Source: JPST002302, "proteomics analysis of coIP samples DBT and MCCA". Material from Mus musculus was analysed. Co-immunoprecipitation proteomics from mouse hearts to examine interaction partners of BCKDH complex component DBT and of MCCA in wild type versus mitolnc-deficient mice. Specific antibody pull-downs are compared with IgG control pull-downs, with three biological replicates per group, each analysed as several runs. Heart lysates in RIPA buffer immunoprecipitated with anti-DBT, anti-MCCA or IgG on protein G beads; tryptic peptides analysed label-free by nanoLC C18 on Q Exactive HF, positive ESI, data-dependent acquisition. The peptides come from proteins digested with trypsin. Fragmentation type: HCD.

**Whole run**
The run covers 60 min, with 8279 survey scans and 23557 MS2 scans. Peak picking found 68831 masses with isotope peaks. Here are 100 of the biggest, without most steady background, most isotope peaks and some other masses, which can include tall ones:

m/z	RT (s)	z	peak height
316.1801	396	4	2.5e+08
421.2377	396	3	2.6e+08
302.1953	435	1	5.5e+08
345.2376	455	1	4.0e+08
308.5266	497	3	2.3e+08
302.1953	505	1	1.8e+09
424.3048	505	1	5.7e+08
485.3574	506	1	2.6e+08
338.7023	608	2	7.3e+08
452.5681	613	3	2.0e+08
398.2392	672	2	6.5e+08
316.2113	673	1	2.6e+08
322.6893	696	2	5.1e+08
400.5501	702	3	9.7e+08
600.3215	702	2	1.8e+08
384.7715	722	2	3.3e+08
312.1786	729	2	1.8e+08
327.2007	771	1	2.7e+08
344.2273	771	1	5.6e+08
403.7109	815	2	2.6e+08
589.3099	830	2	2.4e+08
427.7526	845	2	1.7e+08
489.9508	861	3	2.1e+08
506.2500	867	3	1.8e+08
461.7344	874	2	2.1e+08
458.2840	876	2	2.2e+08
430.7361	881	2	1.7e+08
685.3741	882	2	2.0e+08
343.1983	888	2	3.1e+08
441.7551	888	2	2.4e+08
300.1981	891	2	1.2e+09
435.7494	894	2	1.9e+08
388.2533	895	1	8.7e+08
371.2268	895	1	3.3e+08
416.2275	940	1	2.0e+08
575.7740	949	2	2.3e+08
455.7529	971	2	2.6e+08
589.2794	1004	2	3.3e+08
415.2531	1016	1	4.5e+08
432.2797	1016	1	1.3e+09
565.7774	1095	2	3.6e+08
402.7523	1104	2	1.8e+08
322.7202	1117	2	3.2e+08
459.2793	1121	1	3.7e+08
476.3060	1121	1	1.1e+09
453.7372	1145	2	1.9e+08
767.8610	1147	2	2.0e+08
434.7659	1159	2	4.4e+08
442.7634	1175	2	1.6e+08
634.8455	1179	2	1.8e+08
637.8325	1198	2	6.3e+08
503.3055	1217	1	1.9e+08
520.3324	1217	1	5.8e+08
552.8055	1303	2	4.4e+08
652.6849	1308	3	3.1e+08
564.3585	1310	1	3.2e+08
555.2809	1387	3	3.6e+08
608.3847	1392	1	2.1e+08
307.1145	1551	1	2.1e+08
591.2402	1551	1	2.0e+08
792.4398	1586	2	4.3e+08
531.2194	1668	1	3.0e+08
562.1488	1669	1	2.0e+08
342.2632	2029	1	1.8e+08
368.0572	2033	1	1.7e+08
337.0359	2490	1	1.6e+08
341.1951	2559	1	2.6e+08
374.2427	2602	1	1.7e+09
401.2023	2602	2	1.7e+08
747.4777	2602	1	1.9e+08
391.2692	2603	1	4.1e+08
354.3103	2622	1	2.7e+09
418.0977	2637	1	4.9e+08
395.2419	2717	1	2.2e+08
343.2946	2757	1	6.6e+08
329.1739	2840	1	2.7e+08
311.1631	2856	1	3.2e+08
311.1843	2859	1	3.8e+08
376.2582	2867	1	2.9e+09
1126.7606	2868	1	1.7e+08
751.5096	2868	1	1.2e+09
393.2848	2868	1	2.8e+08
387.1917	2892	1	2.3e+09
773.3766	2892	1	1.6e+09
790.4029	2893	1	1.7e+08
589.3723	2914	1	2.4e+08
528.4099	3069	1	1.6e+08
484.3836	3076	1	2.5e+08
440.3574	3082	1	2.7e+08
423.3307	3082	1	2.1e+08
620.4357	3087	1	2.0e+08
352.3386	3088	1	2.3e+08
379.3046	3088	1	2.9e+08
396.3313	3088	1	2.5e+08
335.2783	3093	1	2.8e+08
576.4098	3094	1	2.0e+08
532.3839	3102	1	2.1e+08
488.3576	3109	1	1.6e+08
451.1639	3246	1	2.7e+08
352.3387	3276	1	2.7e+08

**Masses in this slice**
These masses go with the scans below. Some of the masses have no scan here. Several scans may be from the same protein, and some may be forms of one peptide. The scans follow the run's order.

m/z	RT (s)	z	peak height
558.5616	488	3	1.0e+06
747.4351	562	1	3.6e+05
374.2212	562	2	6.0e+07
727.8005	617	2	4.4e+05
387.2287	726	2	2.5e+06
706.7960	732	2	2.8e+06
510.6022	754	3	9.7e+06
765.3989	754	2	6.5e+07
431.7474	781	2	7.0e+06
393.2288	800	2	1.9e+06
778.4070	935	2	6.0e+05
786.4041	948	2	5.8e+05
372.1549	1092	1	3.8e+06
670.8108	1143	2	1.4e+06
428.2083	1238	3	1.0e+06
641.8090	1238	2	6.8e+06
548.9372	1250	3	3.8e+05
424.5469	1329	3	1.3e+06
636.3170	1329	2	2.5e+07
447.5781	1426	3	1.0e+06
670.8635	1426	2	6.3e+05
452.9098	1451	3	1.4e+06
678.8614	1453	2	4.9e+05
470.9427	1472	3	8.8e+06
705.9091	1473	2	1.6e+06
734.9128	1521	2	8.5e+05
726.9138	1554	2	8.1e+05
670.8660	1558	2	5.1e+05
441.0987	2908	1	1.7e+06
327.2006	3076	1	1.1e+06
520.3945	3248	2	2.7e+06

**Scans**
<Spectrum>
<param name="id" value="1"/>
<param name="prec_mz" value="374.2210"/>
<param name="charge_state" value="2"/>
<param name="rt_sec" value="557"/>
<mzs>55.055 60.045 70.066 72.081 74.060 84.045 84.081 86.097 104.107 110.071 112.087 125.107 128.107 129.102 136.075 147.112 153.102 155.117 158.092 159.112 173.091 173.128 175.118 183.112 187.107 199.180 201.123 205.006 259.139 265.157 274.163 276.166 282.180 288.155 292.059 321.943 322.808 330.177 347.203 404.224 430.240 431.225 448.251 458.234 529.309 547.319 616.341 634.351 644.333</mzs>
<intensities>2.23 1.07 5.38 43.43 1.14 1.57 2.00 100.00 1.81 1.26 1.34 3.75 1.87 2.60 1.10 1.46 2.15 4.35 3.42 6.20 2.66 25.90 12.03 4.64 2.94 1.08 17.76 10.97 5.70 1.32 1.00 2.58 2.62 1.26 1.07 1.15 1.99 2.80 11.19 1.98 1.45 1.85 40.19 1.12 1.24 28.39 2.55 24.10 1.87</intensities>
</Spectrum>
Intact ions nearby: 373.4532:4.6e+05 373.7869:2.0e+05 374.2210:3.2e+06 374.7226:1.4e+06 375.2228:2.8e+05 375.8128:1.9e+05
Fragment annotation: 86.097 (Imm-L/I) | 72.081 (Imm-V) | 448.251 (y4) | 547.319 (y5) | 173.128 (a2) | 634.351 (y6) | 201.123 (b2) | 175.118 (y1) | 347.203 (y3) | 159.112 (int. SV-CO) | 259.139 (y2-NH3) | 183.112 (b2-H2O) | 158.092 (y1-NH3) | 187.107 (int. SV) | 330.177 (y3-NH3) | 173.091 (int. TA) | 282.180 (b3-H2O) | 276.166 (y2) | 616.341 (y6-H2O) | 431.225 (y4-NH3) | 430.240 (y4-H2O) | 112.087 (Imm-R-NH3) | 265.157 (y5-H2O++) | 288.155 (int. SVT) | 529.309 (y5-H2O) | 74.060 (Imm-T) | 60.045 (Imm-S) | 274.163 (y5++)
Peptide candidates:
1. LSVTATR (confidence 0.99)

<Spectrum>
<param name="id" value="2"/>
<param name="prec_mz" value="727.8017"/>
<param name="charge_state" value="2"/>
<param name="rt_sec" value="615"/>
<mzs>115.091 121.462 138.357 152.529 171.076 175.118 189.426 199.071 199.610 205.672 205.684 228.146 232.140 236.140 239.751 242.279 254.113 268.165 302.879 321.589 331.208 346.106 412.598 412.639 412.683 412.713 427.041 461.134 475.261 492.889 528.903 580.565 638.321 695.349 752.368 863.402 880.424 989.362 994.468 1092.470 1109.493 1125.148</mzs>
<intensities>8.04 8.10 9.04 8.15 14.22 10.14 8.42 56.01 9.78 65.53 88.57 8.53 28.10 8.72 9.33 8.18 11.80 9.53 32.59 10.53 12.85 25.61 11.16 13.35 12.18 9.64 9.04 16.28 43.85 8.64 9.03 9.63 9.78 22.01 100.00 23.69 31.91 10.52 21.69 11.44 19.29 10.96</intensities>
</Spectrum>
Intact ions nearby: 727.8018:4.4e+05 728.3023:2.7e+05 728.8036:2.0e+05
Fragment annotation: 752.368 (y8) | 199.071 (b2) | 475.261 (y5) | 880.424 (y9) | 232.140 (y2) | 346.106 (b3) | 863.402 (y9-NH3) | 695.349 (y7) | 994.468 (y10) | 1109.493 (y11) | 461.134 (b4) | 171.076 (a2) | 331.208 (y3) | 1092.470 (y11-NH3) | 175.118 (y1) | 638.321 (y6)
Peptide candidates:
1. [Delta:H(2)C(2)]-DGM[Oxidation]DNQGGYGSVGR (confidence 0.90)

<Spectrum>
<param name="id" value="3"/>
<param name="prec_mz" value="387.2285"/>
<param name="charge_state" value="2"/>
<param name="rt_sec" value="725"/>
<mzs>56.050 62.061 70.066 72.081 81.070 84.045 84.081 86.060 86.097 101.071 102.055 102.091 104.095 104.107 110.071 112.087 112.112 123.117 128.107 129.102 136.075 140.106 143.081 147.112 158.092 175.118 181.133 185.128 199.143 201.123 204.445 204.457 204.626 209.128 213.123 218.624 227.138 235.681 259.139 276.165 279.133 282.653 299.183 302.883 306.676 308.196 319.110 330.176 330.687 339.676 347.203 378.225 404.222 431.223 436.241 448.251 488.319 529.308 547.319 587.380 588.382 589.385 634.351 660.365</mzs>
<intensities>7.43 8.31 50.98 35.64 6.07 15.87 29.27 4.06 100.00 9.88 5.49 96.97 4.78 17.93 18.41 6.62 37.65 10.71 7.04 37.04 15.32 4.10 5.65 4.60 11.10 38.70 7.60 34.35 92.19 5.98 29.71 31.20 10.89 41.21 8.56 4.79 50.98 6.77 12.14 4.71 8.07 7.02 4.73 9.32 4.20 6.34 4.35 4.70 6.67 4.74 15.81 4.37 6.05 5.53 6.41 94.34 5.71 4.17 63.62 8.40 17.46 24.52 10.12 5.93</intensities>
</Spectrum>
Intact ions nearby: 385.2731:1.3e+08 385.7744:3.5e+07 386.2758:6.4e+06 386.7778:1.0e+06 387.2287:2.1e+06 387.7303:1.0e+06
Against scan 1, this peptide measures about 26.01 Da heavier. Recurring here: that scan's y1, y2, y3, y4, y5 and y6. Moved by the same mass: scan 1's b2 to 227.138.
Fragment annotation: 86.097 (Imm-L/I) | 448.251 (y4) | 199.143 (a2) | 547.319 (y5) | 227.138 (b2) | 209.128 (b2-H2O) | 175.118 (y1) | 112.112 (a1) | 72.081 (Imm-V) | 347.203 (y3) | 259.139 (y2-NH3) | 158.092 (y1-NH3) | 634.351 (y6) | 112.087 (Imm-R-NH3) | 308.196 (b3-H2O) | 201.123 (int. VT) | 431.223 (y4-NH3) | 276.165 (y2) | 330.176 (y3-NH3) | 378.225 (prec-H2O++) | 529.308 (y5-H2O) | 140.106 (b1)
Peptide candidates:
1. [Delta:H(2)C(2)]-LSVTATR (confidence 0.85)
2. other (confidence 0.15)

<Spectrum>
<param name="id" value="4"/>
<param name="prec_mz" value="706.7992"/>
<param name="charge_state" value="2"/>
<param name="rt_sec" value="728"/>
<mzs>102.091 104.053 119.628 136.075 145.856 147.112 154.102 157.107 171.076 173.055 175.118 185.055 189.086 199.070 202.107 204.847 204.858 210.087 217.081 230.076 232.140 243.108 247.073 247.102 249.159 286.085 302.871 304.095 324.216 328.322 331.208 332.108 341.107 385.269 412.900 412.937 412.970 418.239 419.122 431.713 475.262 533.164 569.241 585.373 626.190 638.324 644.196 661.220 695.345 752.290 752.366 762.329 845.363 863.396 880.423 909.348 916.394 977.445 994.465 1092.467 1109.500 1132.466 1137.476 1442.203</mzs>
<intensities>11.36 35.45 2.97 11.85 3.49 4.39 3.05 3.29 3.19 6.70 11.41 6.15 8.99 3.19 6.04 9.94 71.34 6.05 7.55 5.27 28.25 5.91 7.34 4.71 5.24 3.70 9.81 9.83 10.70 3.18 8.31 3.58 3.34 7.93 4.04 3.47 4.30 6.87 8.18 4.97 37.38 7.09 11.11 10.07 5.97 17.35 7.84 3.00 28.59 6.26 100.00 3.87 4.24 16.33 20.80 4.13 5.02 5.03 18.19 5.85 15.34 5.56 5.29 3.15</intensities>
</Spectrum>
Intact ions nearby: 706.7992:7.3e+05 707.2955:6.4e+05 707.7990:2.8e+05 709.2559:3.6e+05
Relative to scan 2, the neutral mass is about 42.00 Da lighter. Recurring here: that scan's y3, y5, y6, y7, y8, y9, y10 and y11. Moved by the same mass: that scan's b3 to 304.095, b4 to 419.122.
Fragment annotation: 752.366 (y8) | 475.262 (y5) | 104.053 (Imm-M) | 695.345 (y7) | 232.140 (y2) | 880.423 (y9) | 994.465 (y10) | 638.324 (y6) | 863.396 (y9-NH3) | 1109.500 (y11) | 136.075 (Imm-Y) | 175.118 (y1) | 304.095 (b3) | 331.208 (y3) | 419.122 (b4) | 644.196 (b6-NH3) | 247.073 (int. MD) | 533.164 (b5) | 418.239 (y4) | 173.055 (b2) | 243.108 (int. NQ) | 1092.467 (y11-NH3) | 230.076 (int. DN) | 977.445 (y10-NH3) | 431.713 (y9-H2O++) | 286.085 (b3-H2O) | 157.107 (y1-H2O) | 661.220 (b6)
Peptide candidates:
1. DGMDNQGGYGSVGR (confidence 0.99)

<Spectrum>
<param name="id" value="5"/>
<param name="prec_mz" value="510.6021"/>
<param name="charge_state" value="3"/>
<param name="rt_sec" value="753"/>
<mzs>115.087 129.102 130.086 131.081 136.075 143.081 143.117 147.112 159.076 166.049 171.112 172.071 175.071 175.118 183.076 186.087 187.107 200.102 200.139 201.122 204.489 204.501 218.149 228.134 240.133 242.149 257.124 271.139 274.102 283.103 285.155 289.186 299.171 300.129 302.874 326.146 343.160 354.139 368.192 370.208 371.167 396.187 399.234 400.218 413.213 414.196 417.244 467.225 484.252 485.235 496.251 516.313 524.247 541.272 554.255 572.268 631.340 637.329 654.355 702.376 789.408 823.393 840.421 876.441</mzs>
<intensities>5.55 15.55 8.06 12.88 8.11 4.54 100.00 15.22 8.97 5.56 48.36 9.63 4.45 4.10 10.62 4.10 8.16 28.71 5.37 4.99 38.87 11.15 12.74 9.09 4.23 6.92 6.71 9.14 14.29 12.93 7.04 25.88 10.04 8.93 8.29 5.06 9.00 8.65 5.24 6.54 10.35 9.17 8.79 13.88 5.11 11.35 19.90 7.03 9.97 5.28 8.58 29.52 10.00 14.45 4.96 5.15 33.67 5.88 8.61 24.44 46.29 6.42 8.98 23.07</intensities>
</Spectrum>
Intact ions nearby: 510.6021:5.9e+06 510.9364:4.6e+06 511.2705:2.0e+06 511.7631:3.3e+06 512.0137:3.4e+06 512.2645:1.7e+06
Fragment annotation: 143.117 (a2) | 171.112 (b2) | 789.408 (y8) | 631.340 (y6) | 516.313 (y5) | 200.102 (int. AQ) | 289.186 (y3) | 702.376 (y7) | 876.441 (y9) | 417.244 (y4) | 129.102 (y1-H2O) | 147.112 (y1) | 541.272 (b6) | 274.102 (int. SAD) | 400.218 (y4-NH3) | 131.081 (int. SA-CO) | 218.149 (y2) | 414.196 (int. ADVQ) | 371.167 (int. AQGN) | 299.171 (int. VAQ) | 524.247 (b6-NH3) | 172.071 (int. GN) | 271.139 (int. QAA) | 228.134 (int. NL) | 343.160 (int. DVQ) | 159.076 (int. SA) | 300.129 (int. QGN) | 399.234 (y4-H2O) | 654.355 (b7) | 130.086 (y1-NH3) | 285.155 (int. GNL) | 242.149 (b3) | 257.124 (int. AQG) | 370.208 (b4) | 637.329 (b7-NH3) | 115.087 (int. AA-CO) | 200.139 (y2-H2O) | 413.213 (int. QGNL) | 201.122 (y2-NH3) | 143.081 (int. AA) | 175.071 (int. SS) | 186.087 (int. QG)
Peptide candidates:
1. AVAQGNLSSADVQAAK (confidence 0.99)

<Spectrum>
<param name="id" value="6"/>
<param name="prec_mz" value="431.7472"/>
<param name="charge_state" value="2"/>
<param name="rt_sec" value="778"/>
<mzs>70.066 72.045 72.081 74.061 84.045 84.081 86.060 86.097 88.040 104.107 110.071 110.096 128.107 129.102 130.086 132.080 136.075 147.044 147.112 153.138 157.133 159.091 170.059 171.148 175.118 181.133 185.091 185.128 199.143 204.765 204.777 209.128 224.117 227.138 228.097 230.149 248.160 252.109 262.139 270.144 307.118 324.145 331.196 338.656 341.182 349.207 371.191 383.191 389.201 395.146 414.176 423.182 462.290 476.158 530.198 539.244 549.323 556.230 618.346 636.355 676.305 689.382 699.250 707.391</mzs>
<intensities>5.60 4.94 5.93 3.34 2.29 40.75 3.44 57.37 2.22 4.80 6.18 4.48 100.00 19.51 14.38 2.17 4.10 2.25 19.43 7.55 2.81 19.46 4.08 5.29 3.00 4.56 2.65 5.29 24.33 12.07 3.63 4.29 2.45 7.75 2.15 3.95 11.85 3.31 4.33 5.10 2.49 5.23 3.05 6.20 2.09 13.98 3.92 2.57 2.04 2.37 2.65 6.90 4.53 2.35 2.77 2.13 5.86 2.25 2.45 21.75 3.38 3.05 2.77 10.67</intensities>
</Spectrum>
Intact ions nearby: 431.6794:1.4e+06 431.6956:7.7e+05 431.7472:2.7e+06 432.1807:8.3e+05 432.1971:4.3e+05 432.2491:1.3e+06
Fragment annotation: 128.107 (a1) | 86.097 (Imm-L/I) | 84.081 (Imm-K-NH3) | 199.143 (a2) | 636.355 (y6) | 129.102 (y1-H2O) | 147.112 (y1) | 130.086 (y1-NH3) | 349.207 (y3) | 248.160 (y2) | 707.391 (y7) | 227.138 (b2) | 549.323 (y5) | 462.290 (y4) | 209.128 (b2-H2O) | 230.149 (y2-H2O) | 74.061 (Imm-T) | 689.382 (y7-H2O) | 331.196 (y3-H2O) | 383.191 (b4-H2O) | 618.346 (y6-H2O) | 389.201 (int. SSLT)
Peptide candidates:
1. [Acetyl]-LASSLTTK (confidence 0.90)

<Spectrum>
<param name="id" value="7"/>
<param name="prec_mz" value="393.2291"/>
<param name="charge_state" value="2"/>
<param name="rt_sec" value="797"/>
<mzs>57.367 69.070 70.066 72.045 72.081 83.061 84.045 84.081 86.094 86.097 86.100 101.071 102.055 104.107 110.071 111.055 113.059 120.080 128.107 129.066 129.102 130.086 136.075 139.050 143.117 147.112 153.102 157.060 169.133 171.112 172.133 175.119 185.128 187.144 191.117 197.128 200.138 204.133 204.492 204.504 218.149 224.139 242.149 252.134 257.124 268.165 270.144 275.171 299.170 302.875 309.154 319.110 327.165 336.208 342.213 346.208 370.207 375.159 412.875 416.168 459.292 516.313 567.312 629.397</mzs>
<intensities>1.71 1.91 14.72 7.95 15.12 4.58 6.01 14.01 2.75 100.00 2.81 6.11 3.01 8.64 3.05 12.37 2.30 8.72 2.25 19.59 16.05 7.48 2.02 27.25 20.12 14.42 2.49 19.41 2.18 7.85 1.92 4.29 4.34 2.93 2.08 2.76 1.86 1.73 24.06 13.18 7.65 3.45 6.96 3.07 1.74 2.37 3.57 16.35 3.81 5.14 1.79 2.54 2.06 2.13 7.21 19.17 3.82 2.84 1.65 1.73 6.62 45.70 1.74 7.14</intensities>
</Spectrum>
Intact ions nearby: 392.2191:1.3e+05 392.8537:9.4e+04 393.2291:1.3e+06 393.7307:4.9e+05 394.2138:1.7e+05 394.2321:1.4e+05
Fragment annotation: 86.097 (Imm-L/I) | 516.313 (y6) | 139.050 (b2-H2O) | 143.117 (int. GL-CO) | 129.066 (a2) | 157.060 (b2) | 346.208 (y4) | 275.171 (y3) | 129.102 (y1-H2O) | 147.112 (y1) | 84.081 (Imm-K-NH3) | 72.045 (a1) | 171.112 (int. GL) | 218.149 (y2) | 130.086 (y1-NH3) | 629.397 (y7) | 242.149 (a3) | 459.292 (y5) | 185.128 (int. LA) | 299.170 (a4) | 270.144 (b3) | 252.134 (b3-H2O) | 327.165 (b4) | 200.138 (y2-H2O) | 309.154 (b4-H2O)
Peptide candidates:
1. [Acetyl]-GGLGLAGAK (confidence 0.80)
2. other (confidence 0.20)

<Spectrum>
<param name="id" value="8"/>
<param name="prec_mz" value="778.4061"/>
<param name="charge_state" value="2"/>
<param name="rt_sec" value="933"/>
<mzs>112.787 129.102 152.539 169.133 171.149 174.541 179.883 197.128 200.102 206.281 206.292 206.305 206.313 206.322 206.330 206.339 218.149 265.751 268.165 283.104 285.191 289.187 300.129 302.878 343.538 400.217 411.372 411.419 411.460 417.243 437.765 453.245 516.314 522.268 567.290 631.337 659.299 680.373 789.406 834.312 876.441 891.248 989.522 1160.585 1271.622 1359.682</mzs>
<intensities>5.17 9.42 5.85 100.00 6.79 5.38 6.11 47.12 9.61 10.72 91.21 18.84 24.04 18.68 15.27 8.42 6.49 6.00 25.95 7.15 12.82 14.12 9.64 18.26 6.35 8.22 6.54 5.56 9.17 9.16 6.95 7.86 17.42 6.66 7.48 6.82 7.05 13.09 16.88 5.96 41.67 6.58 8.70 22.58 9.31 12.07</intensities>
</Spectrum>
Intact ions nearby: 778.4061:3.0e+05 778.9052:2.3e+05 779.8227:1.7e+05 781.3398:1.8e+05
Relative to scan 5, this peptide measures about 26.01 Da heavier. Recurring here: that scan's y2, y3, y4, y5, y6, y8 and y9. Shifted by that mass: that scan's b2 to 197.128, b3 to 268.165, b6 to 567.290, b7 to 680.373.
Fragment annotation: 169.133 (a2) | 197.128 (b2) | 876.441 (y9) | 268.165 (b3) | 1160.585 (y12) | 516.314 (y5) | 789.406 (y8) | 289.187 (y3) | 680.373 (b7) | 1359.682 (y14) | 300.129 (int. QGN) | 200.102 (int. AQ) | 129.102 (y1-H2O) | 1271.622 (y13-NH3) | 417.243 (y4) | 989.522 (y10) | 400.217 (y4-NH3) | 453.245 (b5) | 567.290 (b6) | 631.337 (y6) | 218.149 (y2)
Peptide candidates:
1. [Delta:H(2)C(2)]-AVAQGNLSSADVQAAK (confidence 0.85)
2. other (confidence 0.15)

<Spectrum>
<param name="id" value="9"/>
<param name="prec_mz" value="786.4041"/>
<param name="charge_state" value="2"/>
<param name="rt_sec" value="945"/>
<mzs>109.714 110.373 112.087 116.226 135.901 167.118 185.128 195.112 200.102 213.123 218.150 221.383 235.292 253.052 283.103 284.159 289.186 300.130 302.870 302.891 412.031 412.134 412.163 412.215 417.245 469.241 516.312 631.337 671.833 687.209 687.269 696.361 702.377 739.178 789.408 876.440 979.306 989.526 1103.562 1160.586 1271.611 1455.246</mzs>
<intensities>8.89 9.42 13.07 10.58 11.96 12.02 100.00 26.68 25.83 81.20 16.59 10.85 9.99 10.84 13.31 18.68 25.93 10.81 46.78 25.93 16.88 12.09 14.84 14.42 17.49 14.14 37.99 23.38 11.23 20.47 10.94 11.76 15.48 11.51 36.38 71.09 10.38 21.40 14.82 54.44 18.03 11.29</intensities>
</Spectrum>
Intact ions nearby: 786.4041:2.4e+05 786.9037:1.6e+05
Relative to scan 5, this peptide measures about 42.01 Da heavier. Recurring here: scan 5's y2, y3, y4, y5, y6, y7, y8 and y9. Moved by the same mass: scan 5's b2 to 213.123, b3 to 284.159, b4 to 412.215, b7 to 696.361.
Fragment annotation: 185.128 (a2) | 213.123 (b2) | 876.440 (y9) | 1160.586 (y12) | 516.312 (y5) | 789.408 (y8) | 195.112 (b2-H2O) | 289.186 (y3) | 200.102 (int. AQ) | 631.337 (y6) | 989.526 (y10) | 284.159 (b3) | 1271.611 (y13-NH3) | 417.245 (y4) | 218.150 (y2) | 702.377 (y7) | 1103.562 (y11) | 412.215 (b4) | 469.241 (b5) | 696.361 (b7) | 671.833 (y14-NH3++) | 300.130 (int. QGN)
Peptide candidates:
1. [Acetyl]-AVAQGNLSSADVQAAK (confidence 0.85)
2. other (confidence 0.15)

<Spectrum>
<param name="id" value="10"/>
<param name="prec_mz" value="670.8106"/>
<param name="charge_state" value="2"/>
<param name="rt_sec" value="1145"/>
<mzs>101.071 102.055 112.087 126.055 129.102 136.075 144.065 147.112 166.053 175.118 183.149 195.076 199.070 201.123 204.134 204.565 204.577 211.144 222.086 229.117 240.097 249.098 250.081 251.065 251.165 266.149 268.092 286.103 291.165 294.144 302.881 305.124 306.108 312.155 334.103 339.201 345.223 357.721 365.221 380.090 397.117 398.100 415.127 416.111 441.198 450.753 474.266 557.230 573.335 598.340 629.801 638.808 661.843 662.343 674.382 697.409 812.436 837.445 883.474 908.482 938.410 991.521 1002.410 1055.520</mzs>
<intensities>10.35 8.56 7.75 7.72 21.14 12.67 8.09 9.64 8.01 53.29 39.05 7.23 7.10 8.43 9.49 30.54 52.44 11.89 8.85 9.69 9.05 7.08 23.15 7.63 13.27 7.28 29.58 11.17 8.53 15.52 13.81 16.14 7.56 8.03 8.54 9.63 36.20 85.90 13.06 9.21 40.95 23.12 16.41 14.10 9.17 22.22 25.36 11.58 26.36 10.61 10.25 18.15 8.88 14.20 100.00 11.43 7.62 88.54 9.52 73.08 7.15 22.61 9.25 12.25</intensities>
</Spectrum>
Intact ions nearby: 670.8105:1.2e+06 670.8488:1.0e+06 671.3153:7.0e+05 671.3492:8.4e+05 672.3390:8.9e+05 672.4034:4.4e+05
Fragment annotation: 674.382 (y6) | 837.445 (y7) | 908.482 (y8) | 175.118 (y1) | 345.223 (y3) | 268.092 (b2-H2O) | 573.335 (y5) | 474.266 (y4) | 991.521 (y9-CH4SO) | 638.808 (prec-CH4SO++) | 415.127 (b3-H2O) | 416.111 (b3-NH3) | 136.075 (Imm-Y) | 1055.520 (y9) | 286.103 (b2) | 229.117 (int. VE) | 102.055 (Imm-E) | 201.123 (int. TV) | 144.065 (a1) | 112.087 (Imm-R-NH3)
Peptide candidates:
1. [Acetyl]-ENM[Oxidation]AYTVEGIR (confidence 0.55)
2. other (confidence 0.45)

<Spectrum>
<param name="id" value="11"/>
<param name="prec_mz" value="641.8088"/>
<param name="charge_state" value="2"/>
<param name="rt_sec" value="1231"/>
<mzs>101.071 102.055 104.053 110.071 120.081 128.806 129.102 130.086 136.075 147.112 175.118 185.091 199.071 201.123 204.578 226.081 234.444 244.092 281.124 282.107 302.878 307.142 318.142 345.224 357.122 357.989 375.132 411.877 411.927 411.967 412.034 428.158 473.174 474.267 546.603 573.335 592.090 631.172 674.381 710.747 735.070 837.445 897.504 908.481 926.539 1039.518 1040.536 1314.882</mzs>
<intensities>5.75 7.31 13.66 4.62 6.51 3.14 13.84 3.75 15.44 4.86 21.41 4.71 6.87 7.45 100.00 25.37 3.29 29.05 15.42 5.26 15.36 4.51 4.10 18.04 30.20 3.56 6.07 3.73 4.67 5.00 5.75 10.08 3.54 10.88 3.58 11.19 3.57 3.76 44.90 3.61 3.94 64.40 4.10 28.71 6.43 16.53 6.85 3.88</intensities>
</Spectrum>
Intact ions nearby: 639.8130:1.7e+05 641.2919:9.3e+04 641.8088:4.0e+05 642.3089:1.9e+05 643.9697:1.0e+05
Fragment annotation: 837.445 (y7) | 674.381 (y6) | 357.122 (b3-H2O) | 244.092 (b2) | 908.481 (y8) | 226.081 (b2-H2O) | 175.118 (y1) | 345.224 (y3) | 1039.518 (y9) | 136.075 (Imm-Y) | 104.053 (Imm-M) | 573.335 (y5) | 474.267 (y4) | 428.158 (b4-H2O) | 201.123 (int. TV) | 102.055 (a1) | 375.132 (b3)
Peptide candidates:
1. ENMAYTVEGIR (confidence 0.99)

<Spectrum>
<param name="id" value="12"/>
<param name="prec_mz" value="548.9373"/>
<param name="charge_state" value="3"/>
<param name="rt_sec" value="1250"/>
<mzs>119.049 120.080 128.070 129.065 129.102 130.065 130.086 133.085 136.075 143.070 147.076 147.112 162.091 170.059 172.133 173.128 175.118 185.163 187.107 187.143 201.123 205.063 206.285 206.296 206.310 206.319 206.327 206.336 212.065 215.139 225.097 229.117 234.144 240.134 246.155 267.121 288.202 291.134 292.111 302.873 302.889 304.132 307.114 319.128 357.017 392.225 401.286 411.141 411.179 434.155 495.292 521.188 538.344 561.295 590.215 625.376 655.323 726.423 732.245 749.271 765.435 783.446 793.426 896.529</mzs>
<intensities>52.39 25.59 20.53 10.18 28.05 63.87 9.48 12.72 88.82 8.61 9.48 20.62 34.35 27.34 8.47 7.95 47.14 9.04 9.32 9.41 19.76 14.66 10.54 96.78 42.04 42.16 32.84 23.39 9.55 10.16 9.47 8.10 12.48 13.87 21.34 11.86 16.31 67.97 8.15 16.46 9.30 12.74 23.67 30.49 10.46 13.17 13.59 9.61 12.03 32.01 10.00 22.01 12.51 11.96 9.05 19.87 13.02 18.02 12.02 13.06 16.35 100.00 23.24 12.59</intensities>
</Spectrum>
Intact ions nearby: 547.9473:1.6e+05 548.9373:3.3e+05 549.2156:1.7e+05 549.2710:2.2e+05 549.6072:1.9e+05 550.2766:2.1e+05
Fragment annotation: 783.446 (y7) | 136.075 (Imm-Y) | 291.134 (a2) | 175.118 (y1) | 162.091 (a1) | 434.155 (b3) | 319.128 (b2) | 521.188 (b4) | 625.376 (y5) | 726.423 (y6) | 765.435 (y7-H2O) | 288.202 (y2) | 401.286 (y3) | 392.225 (y7++) | 749.271 (b6) | 655.323 (y12-NH3++) | 896.529 (y8) | 538.344 (y4) | 732.245 (b6-NH3) | 225.097 (int. SH)
Peptide candidates:
1. [Delta:H(2)C(2)]-YEDSNNLGTSHLLR (confidence 0.90)

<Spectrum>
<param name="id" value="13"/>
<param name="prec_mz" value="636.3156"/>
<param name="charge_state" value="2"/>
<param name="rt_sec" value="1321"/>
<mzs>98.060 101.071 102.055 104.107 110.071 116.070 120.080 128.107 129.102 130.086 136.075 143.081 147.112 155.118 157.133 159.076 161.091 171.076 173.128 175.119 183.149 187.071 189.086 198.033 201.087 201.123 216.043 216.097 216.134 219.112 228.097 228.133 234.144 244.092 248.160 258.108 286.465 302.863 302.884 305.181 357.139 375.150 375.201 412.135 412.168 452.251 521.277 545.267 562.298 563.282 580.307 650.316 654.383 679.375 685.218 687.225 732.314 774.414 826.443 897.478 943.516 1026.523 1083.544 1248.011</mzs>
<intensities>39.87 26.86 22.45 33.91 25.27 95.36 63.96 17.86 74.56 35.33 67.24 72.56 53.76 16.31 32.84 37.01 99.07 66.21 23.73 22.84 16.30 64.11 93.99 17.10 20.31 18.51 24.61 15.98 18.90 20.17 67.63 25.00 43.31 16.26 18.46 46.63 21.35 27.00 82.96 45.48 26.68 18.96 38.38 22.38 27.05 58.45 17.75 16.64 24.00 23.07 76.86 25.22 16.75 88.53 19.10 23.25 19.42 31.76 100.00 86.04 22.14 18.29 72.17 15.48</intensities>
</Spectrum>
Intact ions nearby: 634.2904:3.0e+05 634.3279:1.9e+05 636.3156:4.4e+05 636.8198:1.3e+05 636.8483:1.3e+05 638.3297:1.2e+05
Fragment annotation: 826.443 (y7) | 161.091 (a2) | 189.086 (b2) | 679.375 (y6) | 897.478 (y8) | 580.307 (y5) | 129.102 (y1-H2O) | 1083.544 (y10) | 228.097 (b3-H2O) | 171.076 (b2-H2O) | 187.071 (int. GE) | 120.080 (Imm-F) | 452.251 (y4) | 147.112 (y1) | 258.108 (int. GEA) | 305.181 (y3) | 234.144 (y2) | 375.201 (int. FVQ) | 159.076 (int. TG) | 130.086 (y1-NH3) | 101.071 (Imm-Q) | 357.139 (b4-H2O) | 228.133 (int. VQ) | 562.298 (y5-H2O) | 563.282 (y5-NH3) | 102.055 (Imm-E) | 201.087 (int. EA) | 219.112 (int. AF) | 375.150 (b4) | 216.134 (y2-H2O) | 1026.523 (y9)
Peptide candidates:
1. STGEAFVQFASK (confidence 0.99)

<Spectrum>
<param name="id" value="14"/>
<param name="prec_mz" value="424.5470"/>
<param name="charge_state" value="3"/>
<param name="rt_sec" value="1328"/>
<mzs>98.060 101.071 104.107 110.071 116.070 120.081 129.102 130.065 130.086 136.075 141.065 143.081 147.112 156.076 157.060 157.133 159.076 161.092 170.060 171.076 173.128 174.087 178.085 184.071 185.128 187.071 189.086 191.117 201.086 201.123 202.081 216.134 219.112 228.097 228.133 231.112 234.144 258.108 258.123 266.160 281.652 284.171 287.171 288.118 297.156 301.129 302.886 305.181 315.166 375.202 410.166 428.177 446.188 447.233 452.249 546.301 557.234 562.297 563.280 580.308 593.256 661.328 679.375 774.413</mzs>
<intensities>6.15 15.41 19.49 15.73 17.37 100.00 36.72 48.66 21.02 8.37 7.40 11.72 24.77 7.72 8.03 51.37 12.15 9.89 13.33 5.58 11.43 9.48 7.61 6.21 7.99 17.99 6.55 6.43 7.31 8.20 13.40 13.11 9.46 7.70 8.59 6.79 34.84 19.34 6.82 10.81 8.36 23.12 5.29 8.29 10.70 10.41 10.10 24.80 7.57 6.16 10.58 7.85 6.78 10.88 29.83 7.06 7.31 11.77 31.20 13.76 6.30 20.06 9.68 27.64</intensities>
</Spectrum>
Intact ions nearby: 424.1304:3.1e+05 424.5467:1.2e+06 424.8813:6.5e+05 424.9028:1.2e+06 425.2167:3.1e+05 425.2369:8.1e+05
The same neutral mass as scan 13, in a different charge state and at about the same time. Recurring here: scan 13's b2, y1, y2, y3, y4, y5 and y6.
Fragment annotation: 120.081 (Imm-F) | 129.102 (y1-H2O) | 234.144 (y2) | 563.280 (y5-NH3) | 452.249 (y4) | 305.181 (y3) | 147.112 (y1) | 130.086 (y1-NH3) | 258.108 (int. GEA) | 101.071 (Imm-Q) | 580.308 (y5) | 216.134 (y2-H2O) | 562.297 (y5-H2O) | 161.092 (a2) | 679.375 (y6) | 281.652 (y5-H2O++) | 288.118 (int. TGE) | 428.177 (b5-H2O) | 228.097 (b3-H2O) | 446.188 (b5) | 189.086 (b2) | 593.256 (b6) | 375.202 (int. FVQ) | 171.076 (b2-H2O) | 287.171 (y3-H2O)
Peptide candidates:
1. STGEAFVQFASK (confidence 0.99)

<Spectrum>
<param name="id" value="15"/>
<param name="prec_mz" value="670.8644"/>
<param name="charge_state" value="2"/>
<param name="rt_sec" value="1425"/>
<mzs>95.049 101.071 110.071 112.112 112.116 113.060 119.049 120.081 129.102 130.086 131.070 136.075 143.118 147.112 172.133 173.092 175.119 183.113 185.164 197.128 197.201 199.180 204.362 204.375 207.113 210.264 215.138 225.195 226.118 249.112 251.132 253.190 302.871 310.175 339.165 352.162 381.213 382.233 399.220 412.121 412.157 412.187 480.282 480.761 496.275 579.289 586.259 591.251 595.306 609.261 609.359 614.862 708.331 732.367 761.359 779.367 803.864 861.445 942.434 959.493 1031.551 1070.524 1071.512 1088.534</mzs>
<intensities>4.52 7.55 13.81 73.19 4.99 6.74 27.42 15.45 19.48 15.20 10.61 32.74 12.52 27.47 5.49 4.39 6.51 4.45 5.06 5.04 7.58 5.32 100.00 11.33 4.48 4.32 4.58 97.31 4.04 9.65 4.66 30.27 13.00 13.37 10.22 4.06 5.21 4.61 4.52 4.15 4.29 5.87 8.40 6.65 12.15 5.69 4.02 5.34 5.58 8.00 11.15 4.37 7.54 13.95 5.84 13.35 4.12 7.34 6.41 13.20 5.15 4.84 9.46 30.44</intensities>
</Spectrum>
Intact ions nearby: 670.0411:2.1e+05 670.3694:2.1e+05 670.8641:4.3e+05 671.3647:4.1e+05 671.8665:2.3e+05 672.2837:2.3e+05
Fragment annotation: 225.195 (a2) | 112.112 (a1) | 136.075 (Imm-Y) | 1088.534 (y9) | 253.190 (b2) | 147.112 (y1) | 129.102 (y1-H2O) | 130.086 (y1-NH3) | 732.367 (y6) | 110.071 (Imm-H) | 310.175 (y2) | 959.493 (y8) | 496.275 (b4) | 609.359 (b5) | 1071.512 (y9-NH3) | 480.282 (y4) | 861.445 (b7) | 480.761 (b8++) | 595.306 (y5) | 381.213 (y3) | 1031.551 (b9) | 1070.524 (y9-H2O) | 382.233 (b3) | 352.162 (int. HDV)
Peptide candidates:
1. [Delta:H(2)C(2)]-IIENLHDVAYK (confidence 0.85)
2. other (confidence 0.15)

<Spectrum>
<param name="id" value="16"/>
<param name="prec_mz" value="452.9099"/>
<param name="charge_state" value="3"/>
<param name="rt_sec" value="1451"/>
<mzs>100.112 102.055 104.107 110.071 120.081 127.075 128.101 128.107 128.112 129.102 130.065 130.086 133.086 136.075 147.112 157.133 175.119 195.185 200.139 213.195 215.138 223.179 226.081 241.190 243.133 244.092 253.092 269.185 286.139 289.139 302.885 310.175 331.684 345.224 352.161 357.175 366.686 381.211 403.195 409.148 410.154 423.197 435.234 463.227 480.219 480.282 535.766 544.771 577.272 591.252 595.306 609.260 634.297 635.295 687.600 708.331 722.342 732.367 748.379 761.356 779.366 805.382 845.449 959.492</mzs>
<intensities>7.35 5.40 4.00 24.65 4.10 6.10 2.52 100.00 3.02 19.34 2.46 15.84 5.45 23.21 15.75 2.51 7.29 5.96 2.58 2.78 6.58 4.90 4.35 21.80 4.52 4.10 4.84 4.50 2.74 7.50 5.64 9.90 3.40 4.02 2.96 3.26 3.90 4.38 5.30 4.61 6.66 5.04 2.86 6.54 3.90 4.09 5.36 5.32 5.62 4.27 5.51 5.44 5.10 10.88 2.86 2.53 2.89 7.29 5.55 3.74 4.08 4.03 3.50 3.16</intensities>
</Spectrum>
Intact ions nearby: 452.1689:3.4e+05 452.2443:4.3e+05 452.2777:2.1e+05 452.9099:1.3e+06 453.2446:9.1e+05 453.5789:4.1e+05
Against scan 15, the neutral mass is about 15.99 Da heavier. The peaks in common include that scan's y1, y2, y3, y4, y5, y6 and y8. Moved by the same mass: that scan's b2 to 269.185.
Fragment annotation: 128.107 (a1) | 110.071 (Imm-H) | 136.075 (Imm-Y) | 241.190 (a2) | 129.102 (y1-H2O) | 130.086 (y1-NH3) | 147.112 (y1) | 310.175 (y2) | 732.367 (y6) | 215.138 (int. IE-CO) | 595.306 (y5) | 102.055 (Imm-E) | 535.766 (y9-H2O++) | 544.771 (y9++) | 423.197 (int. HDVA) | 253.092 (int. HD) | 243.133 (int. IE) | 269.185 (b2) | 381.211 (y3) | 226.081 (int. EN-H2O) | 244.092 (int. EN) | 480.282 (y4) | 480.219 (int. NLHD) | 366.686 (y6++) | 845.449 (y7) | 357.175 (int. IEN) | 959.492 (y8) | 352.161 (int. HDV) | 286.139 (int. DVA)
Peptide candidates:
1. [Acetyl]-IIENLHDVAYK (confidence 0.85)
2. other (confidence 0.15)

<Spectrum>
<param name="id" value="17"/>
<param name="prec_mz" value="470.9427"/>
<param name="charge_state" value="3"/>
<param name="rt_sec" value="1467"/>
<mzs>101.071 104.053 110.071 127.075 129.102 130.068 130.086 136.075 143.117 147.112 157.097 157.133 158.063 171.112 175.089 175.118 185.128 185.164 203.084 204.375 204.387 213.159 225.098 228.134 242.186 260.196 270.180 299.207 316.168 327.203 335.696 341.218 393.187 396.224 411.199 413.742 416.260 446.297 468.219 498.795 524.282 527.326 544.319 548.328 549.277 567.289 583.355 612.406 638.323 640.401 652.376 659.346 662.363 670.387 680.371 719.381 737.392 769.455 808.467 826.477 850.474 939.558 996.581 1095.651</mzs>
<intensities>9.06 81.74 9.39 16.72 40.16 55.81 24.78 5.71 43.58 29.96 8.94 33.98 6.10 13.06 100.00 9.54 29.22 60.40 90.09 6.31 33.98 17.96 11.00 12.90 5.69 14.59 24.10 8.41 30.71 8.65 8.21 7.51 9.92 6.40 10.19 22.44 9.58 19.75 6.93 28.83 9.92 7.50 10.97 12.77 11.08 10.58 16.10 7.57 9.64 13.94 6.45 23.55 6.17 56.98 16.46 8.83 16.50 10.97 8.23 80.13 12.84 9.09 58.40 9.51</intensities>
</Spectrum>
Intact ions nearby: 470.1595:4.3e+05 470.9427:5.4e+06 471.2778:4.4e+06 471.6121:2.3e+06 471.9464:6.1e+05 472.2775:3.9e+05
Fragment annotation: 175.089 (a2) | 203.084 (b2) | 104.053 (Imm-M) | 826.477 (y8) | 185.164 (int. LV-CO) | 996.581 (y10) | 670.387 (y6) | 143.117 (int. GL-CO) | 129.102 (y1-H2O) | 157.133 (int. AL-CO) | 316.168 (b3) | 147.112 (y1) | 185.128 (int. AL) | 498.795 (y10++) | 130.086 (y1-NH3) | 270.180 (int. LVG) | 413.742 (y8++) | 446.297 (y4) | 213.159 (int. LV) | 583.355 (y5) | 260.196 (y2) | 171.112 (int. GL) | 228.134 (int. GLG) | 548.328 (y11++) | 225.098 (int. SH) | 769.455 (y7) | 411.199 (int. VSHS) | 1095.651 (y11) | 110.071 (Imm-H) | 939.558 (y9) | 157.097 (int. VG) | 327.203 (int. VGLG) | 808.467 (y8-H2O) | 335.696 (y6++) | 341.218 (int. ALVG) | 652.376 (y6-H2O) | 242.186 (y2-H2O)
Peptide candidates:
1. MALVGLGVSHSVLK (confidence 0.99)

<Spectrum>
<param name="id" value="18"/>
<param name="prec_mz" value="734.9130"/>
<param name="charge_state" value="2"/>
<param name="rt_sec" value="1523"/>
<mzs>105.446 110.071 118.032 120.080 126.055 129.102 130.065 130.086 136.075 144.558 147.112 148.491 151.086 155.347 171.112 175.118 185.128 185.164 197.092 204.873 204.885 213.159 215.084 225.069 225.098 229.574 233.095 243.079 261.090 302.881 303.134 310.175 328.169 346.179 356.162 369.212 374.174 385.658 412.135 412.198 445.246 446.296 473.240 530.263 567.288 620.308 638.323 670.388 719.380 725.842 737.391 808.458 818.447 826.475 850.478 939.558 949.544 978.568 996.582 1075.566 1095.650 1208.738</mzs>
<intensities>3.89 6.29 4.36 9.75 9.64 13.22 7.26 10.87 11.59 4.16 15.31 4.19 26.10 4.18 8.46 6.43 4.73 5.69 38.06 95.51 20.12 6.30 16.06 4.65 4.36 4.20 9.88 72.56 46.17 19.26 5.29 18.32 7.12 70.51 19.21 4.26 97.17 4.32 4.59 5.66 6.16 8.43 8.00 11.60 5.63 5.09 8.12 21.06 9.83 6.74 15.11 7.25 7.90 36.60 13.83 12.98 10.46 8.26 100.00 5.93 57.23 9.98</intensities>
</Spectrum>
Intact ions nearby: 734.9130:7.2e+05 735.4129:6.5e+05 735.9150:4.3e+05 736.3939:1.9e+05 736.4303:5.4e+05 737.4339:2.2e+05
Relative to scan 17, the neutral mass is about 58.01 Da heavier. Recurring here: that scan's y1, y4, y6, y8, y9, y10 and y11. Moved by the same mass: scan 17's b2 to 261.090, b3 to 374.174.
Fragment annotation: 996.582 (y10) | 374.174 (b3) | 243.079 (b2-H2O) | 346.179 (a3) | 1095.650 (y11) | 261.090 (b2) | 197.092 (b2-CH4SO) | 826.475 (y8) | 670.388 (y6) | 356.162 (b3-H2O) | 310.175 (b3-CH4SO) | 147.112 (y1) | 129.102 (y1-H2O) | 939.558 (y9) | 530.263 (b5) | 130.086 (y1-NH3) | 1208.738 (y12) | 233.095 (a2) | 171.112 (int. GL) | 446.296 (y4) | 978.568 (y10-H2O) | 473.240 (b4) | 808.458 (y8-H2O) | 213.159 (int. LV) | 110.071 (Imm-H) | 445.246 (a4) | 185.164 (int. LV-CO) | 185.128 (int. AL) | 225.098 (int. SH)
Peptide candidates:
1. [Acetyl]-M[Oxidation]ALVGLGVSHSVLK (confidence 0.75)
2. other (confidence 0.25)

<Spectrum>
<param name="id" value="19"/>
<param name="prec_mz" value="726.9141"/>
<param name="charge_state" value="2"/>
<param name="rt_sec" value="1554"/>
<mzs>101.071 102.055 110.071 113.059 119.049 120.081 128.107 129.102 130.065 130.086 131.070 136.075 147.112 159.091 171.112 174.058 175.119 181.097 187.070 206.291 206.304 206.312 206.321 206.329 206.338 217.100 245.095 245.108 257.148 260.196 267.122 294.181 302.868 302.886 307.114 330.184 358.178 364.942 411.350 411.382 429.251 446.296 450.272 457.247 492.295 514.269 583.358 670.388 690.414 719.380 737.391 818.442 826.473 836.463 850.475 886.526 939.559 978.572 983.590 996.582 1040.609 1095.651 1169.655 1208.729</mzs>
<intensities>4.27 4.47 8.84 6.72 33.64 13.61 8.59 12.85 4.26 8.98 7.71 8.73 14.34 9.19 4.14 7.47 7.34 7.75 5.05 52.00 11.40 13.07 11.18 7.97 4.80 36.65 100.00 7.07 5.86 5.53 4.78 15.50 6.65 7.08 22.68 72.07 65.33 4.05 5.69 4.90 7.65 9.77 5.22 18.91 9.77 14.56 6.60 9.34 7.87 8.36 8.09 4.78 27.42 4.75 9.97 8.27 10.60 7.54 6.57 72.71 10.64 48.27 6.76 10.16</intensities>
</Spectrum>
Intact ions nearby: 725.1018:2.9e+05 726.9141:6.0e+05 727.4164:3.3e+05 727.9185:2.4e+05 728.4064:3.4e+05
Compared with scan 17, this peptide measures about 42.01 Da heavier. Recurring here: scan 17's y2, y4, y5, y6, y8, y9, y10 and y11. Moved by the same mass: scan 17's b2 to 245.095, b3 to 358.178.
Fragment annotation: 245.095 (b2) | 996.582 (y10) | 330.184 (a3) | 358.178 (b3) | 1095.651 (y11) | 217.100 (a2) | 826.473 (y8) | 457.247 (b4) | 514.269 (b5) | 147.112 (y1) | 129.102 (y1-H2O) | 939.559 (y9) | 1208.729 (y12) | 446.296 (y4) | 670.388 (y6) | 130.086 (y1-NH3) | 110.071 (Imm-H) | 429.251 (a4) | 978.572 (y10-H2O) | 174.058 (b1) | 583.358 (y5) | 260.196 (y2) | 171.112 (int. GL)
Peptide candidates:
1. [Acetyl]-MALVGLGVSHSVLK (confidence 0.90)

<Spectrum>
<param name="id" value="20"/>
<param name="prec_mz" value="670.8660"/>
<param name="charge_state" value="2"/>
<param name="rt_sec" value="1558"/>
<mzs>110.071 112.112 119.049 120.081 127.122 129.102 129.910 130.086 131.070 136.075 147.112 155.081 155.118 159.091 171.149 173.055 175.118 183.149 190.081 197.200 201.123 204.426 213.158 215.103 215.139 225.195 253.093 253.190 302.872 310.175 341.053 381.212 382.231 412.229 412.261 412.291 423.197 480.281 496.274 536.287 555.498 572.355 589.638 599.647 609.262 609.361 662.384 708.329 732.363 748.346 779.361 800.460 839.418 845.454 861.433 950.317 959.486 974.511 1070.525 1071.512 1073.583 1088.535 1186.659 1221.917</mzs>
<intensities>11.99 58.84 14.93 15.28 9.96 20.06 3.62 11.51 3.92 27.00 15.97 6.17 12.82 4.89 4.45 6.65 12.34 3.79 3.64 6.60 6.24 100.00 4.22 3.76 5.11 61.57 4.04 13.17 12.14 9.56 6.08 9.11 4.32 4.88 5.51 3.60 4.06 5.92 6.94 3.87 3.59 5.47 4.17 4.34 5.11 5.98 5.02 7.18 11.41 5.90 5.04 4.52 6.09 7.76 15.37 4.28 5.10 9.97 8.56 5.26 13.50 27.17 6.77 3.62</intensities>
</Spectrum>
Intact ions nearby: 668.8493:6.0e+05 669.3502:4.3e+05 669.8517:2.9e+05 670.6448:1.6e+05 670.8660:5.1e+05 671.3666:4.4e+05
Same precursor as scan 15, but 2 min later. Shared peaks include that scan's b7, y1, y2, y3, y4, y6, y8 and y9.
Fragment annotation: 225.195 (a2) | 112.112 (a1) | 1088.535 (y9) | 136.075 (Imm-Y) | 129.102 (y1-H2O) | 147.112 (y1) | 861.433 (b7) | 253.190 (b2) | 110.071 (Imm-H) | 130.086 (y1-NH3) | 732.363 (y6) | 310.175 (y2) | 381.212 (y3) | 1070.525 (y9-H2O) | 845.454 (y7) | 496.274 (b4) | 609.361 (b5) | 480.281 (y4) | 1071.512 (y9-NH3) | 959.486 (y8) | 382.231 (b3) | 423.197 (int. HDVA) | 253.093 (int. HD) | 215.103 (int. DV)
Peptide candidates:
1. [Delta:H(2)C(2)]-IIENLHDVAYK (confidence 0.80)
2. other (confidence 0.20)

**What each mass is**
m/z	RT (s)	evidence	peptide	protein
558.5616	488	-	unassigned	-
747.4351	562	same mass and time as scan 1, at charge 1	LSVTATR	Uqcrc2 (or a close relative)
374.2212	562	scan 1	LSVTATR	Uqcrc2 (or a close relative)
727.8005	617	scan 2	[Delta:H(2)C(2)]-DGM[Oxidation]DNQGGYGSVGR	Hnrnph3
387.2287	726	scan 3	[Delta:H(2)C(2)]-LSVTATR	Uqcrc2 (or a close relative)
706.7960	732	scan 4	DGMDNQGGYGSVGR	Hnrnph3
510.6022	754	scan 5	AVAQGNLSSADVQAAK	Uqcrc2
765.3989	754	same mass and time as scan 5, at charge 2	AVAQGNLSSADVQAAK	Uqcrc2
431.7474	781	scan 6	[Acetyl]-LASSLTTK	Uqcrc2
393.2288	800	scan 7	[Acetyl]-GGLGLAGAK (uncertain)	Uqcrc2, if the peptide is right
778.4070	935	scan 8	[Delta:H(2)C(2)]-AVAQGNLSSADVQAAK	Uqcrc2
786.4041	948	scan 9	[Acetyl]-AVAQGNLSSADVQAAK	Uqcrc2
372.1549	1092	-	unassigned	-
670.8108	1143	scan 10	[Acetyl]-ENM[Oxidation]AYTVEGIR (uncertain)	Uqcrc2, if the peptide is right
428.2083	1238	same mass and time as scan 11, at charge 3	ENMAYTVEGIR	Uqcrc2
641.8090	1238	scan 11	ENMAYTVEGIR	Uqcrc2
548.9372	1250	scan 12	[Delta:H(2)C(2)]-YEDSNNLGTSHLLR	Uqcrc2
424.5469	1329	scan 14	STGEAFVQFASK	Hnrnph3
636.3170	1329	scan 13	STGEAFVQFASK	Hnrnph3
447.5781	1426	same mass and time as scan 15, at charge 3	[Delta:H(2)C(2)]-IIENLHDVAYK	Uqcrc2
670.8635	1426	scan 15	[Delta:H(2)C(2)]-IIENLHDVAYK	Uqcrc2
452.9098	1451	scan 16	[Acetyl]-IIENLHDVAYK	Uqcrc2
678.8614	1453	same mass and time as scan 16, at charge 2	[Acetyl]-IIENLHDVAYK	Uqcrc2
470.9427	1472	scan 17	MALVGLGVSHSVLK	Uqcrc2
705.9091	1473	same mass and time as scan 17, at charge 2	MALVGLGVSHSVLK	Uqcrc2
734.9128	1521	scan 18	[Acetyl]-M[Oxidation]ALVGLGVSHSVLK (uncertain)	Uqcrc2, if the peptide is right
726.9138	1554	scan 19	[Acetyl]-MALVGLGVSHSVLK	Uqcrc2
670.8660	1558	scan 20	[Delta:H(2)C(2)]-IIENLHDVAYK (uncertain)	Uqcrc2, if the peptide is right
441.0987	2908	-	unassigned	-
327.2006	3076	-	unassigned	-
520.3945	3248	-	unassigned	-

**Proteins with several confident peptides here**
- Scans 1, 3, 5, 6, 8, 9, 11, 12, 15, 16, 17 and 19: 7 peptides of Cytochrome b-c1 complex subunit 2, mitochondrial (Uqcrc2, Q9DB77). These scans cover residues 71-92, 110-127, 173-183, 218-231 and 360-375 of its 453 residues. 1 of the peptides could also come from a close relative. Scans 7, 10, 18 and 20 may belong here too.
- Scans 2, 4, 13 and 14: 2 peptides of Heterogeneous nuclear ribonucleoprotein H3 (Hnrnph3, D3Z3N4). These scans cover residues 56-67 and 288-301 of its 346 residues.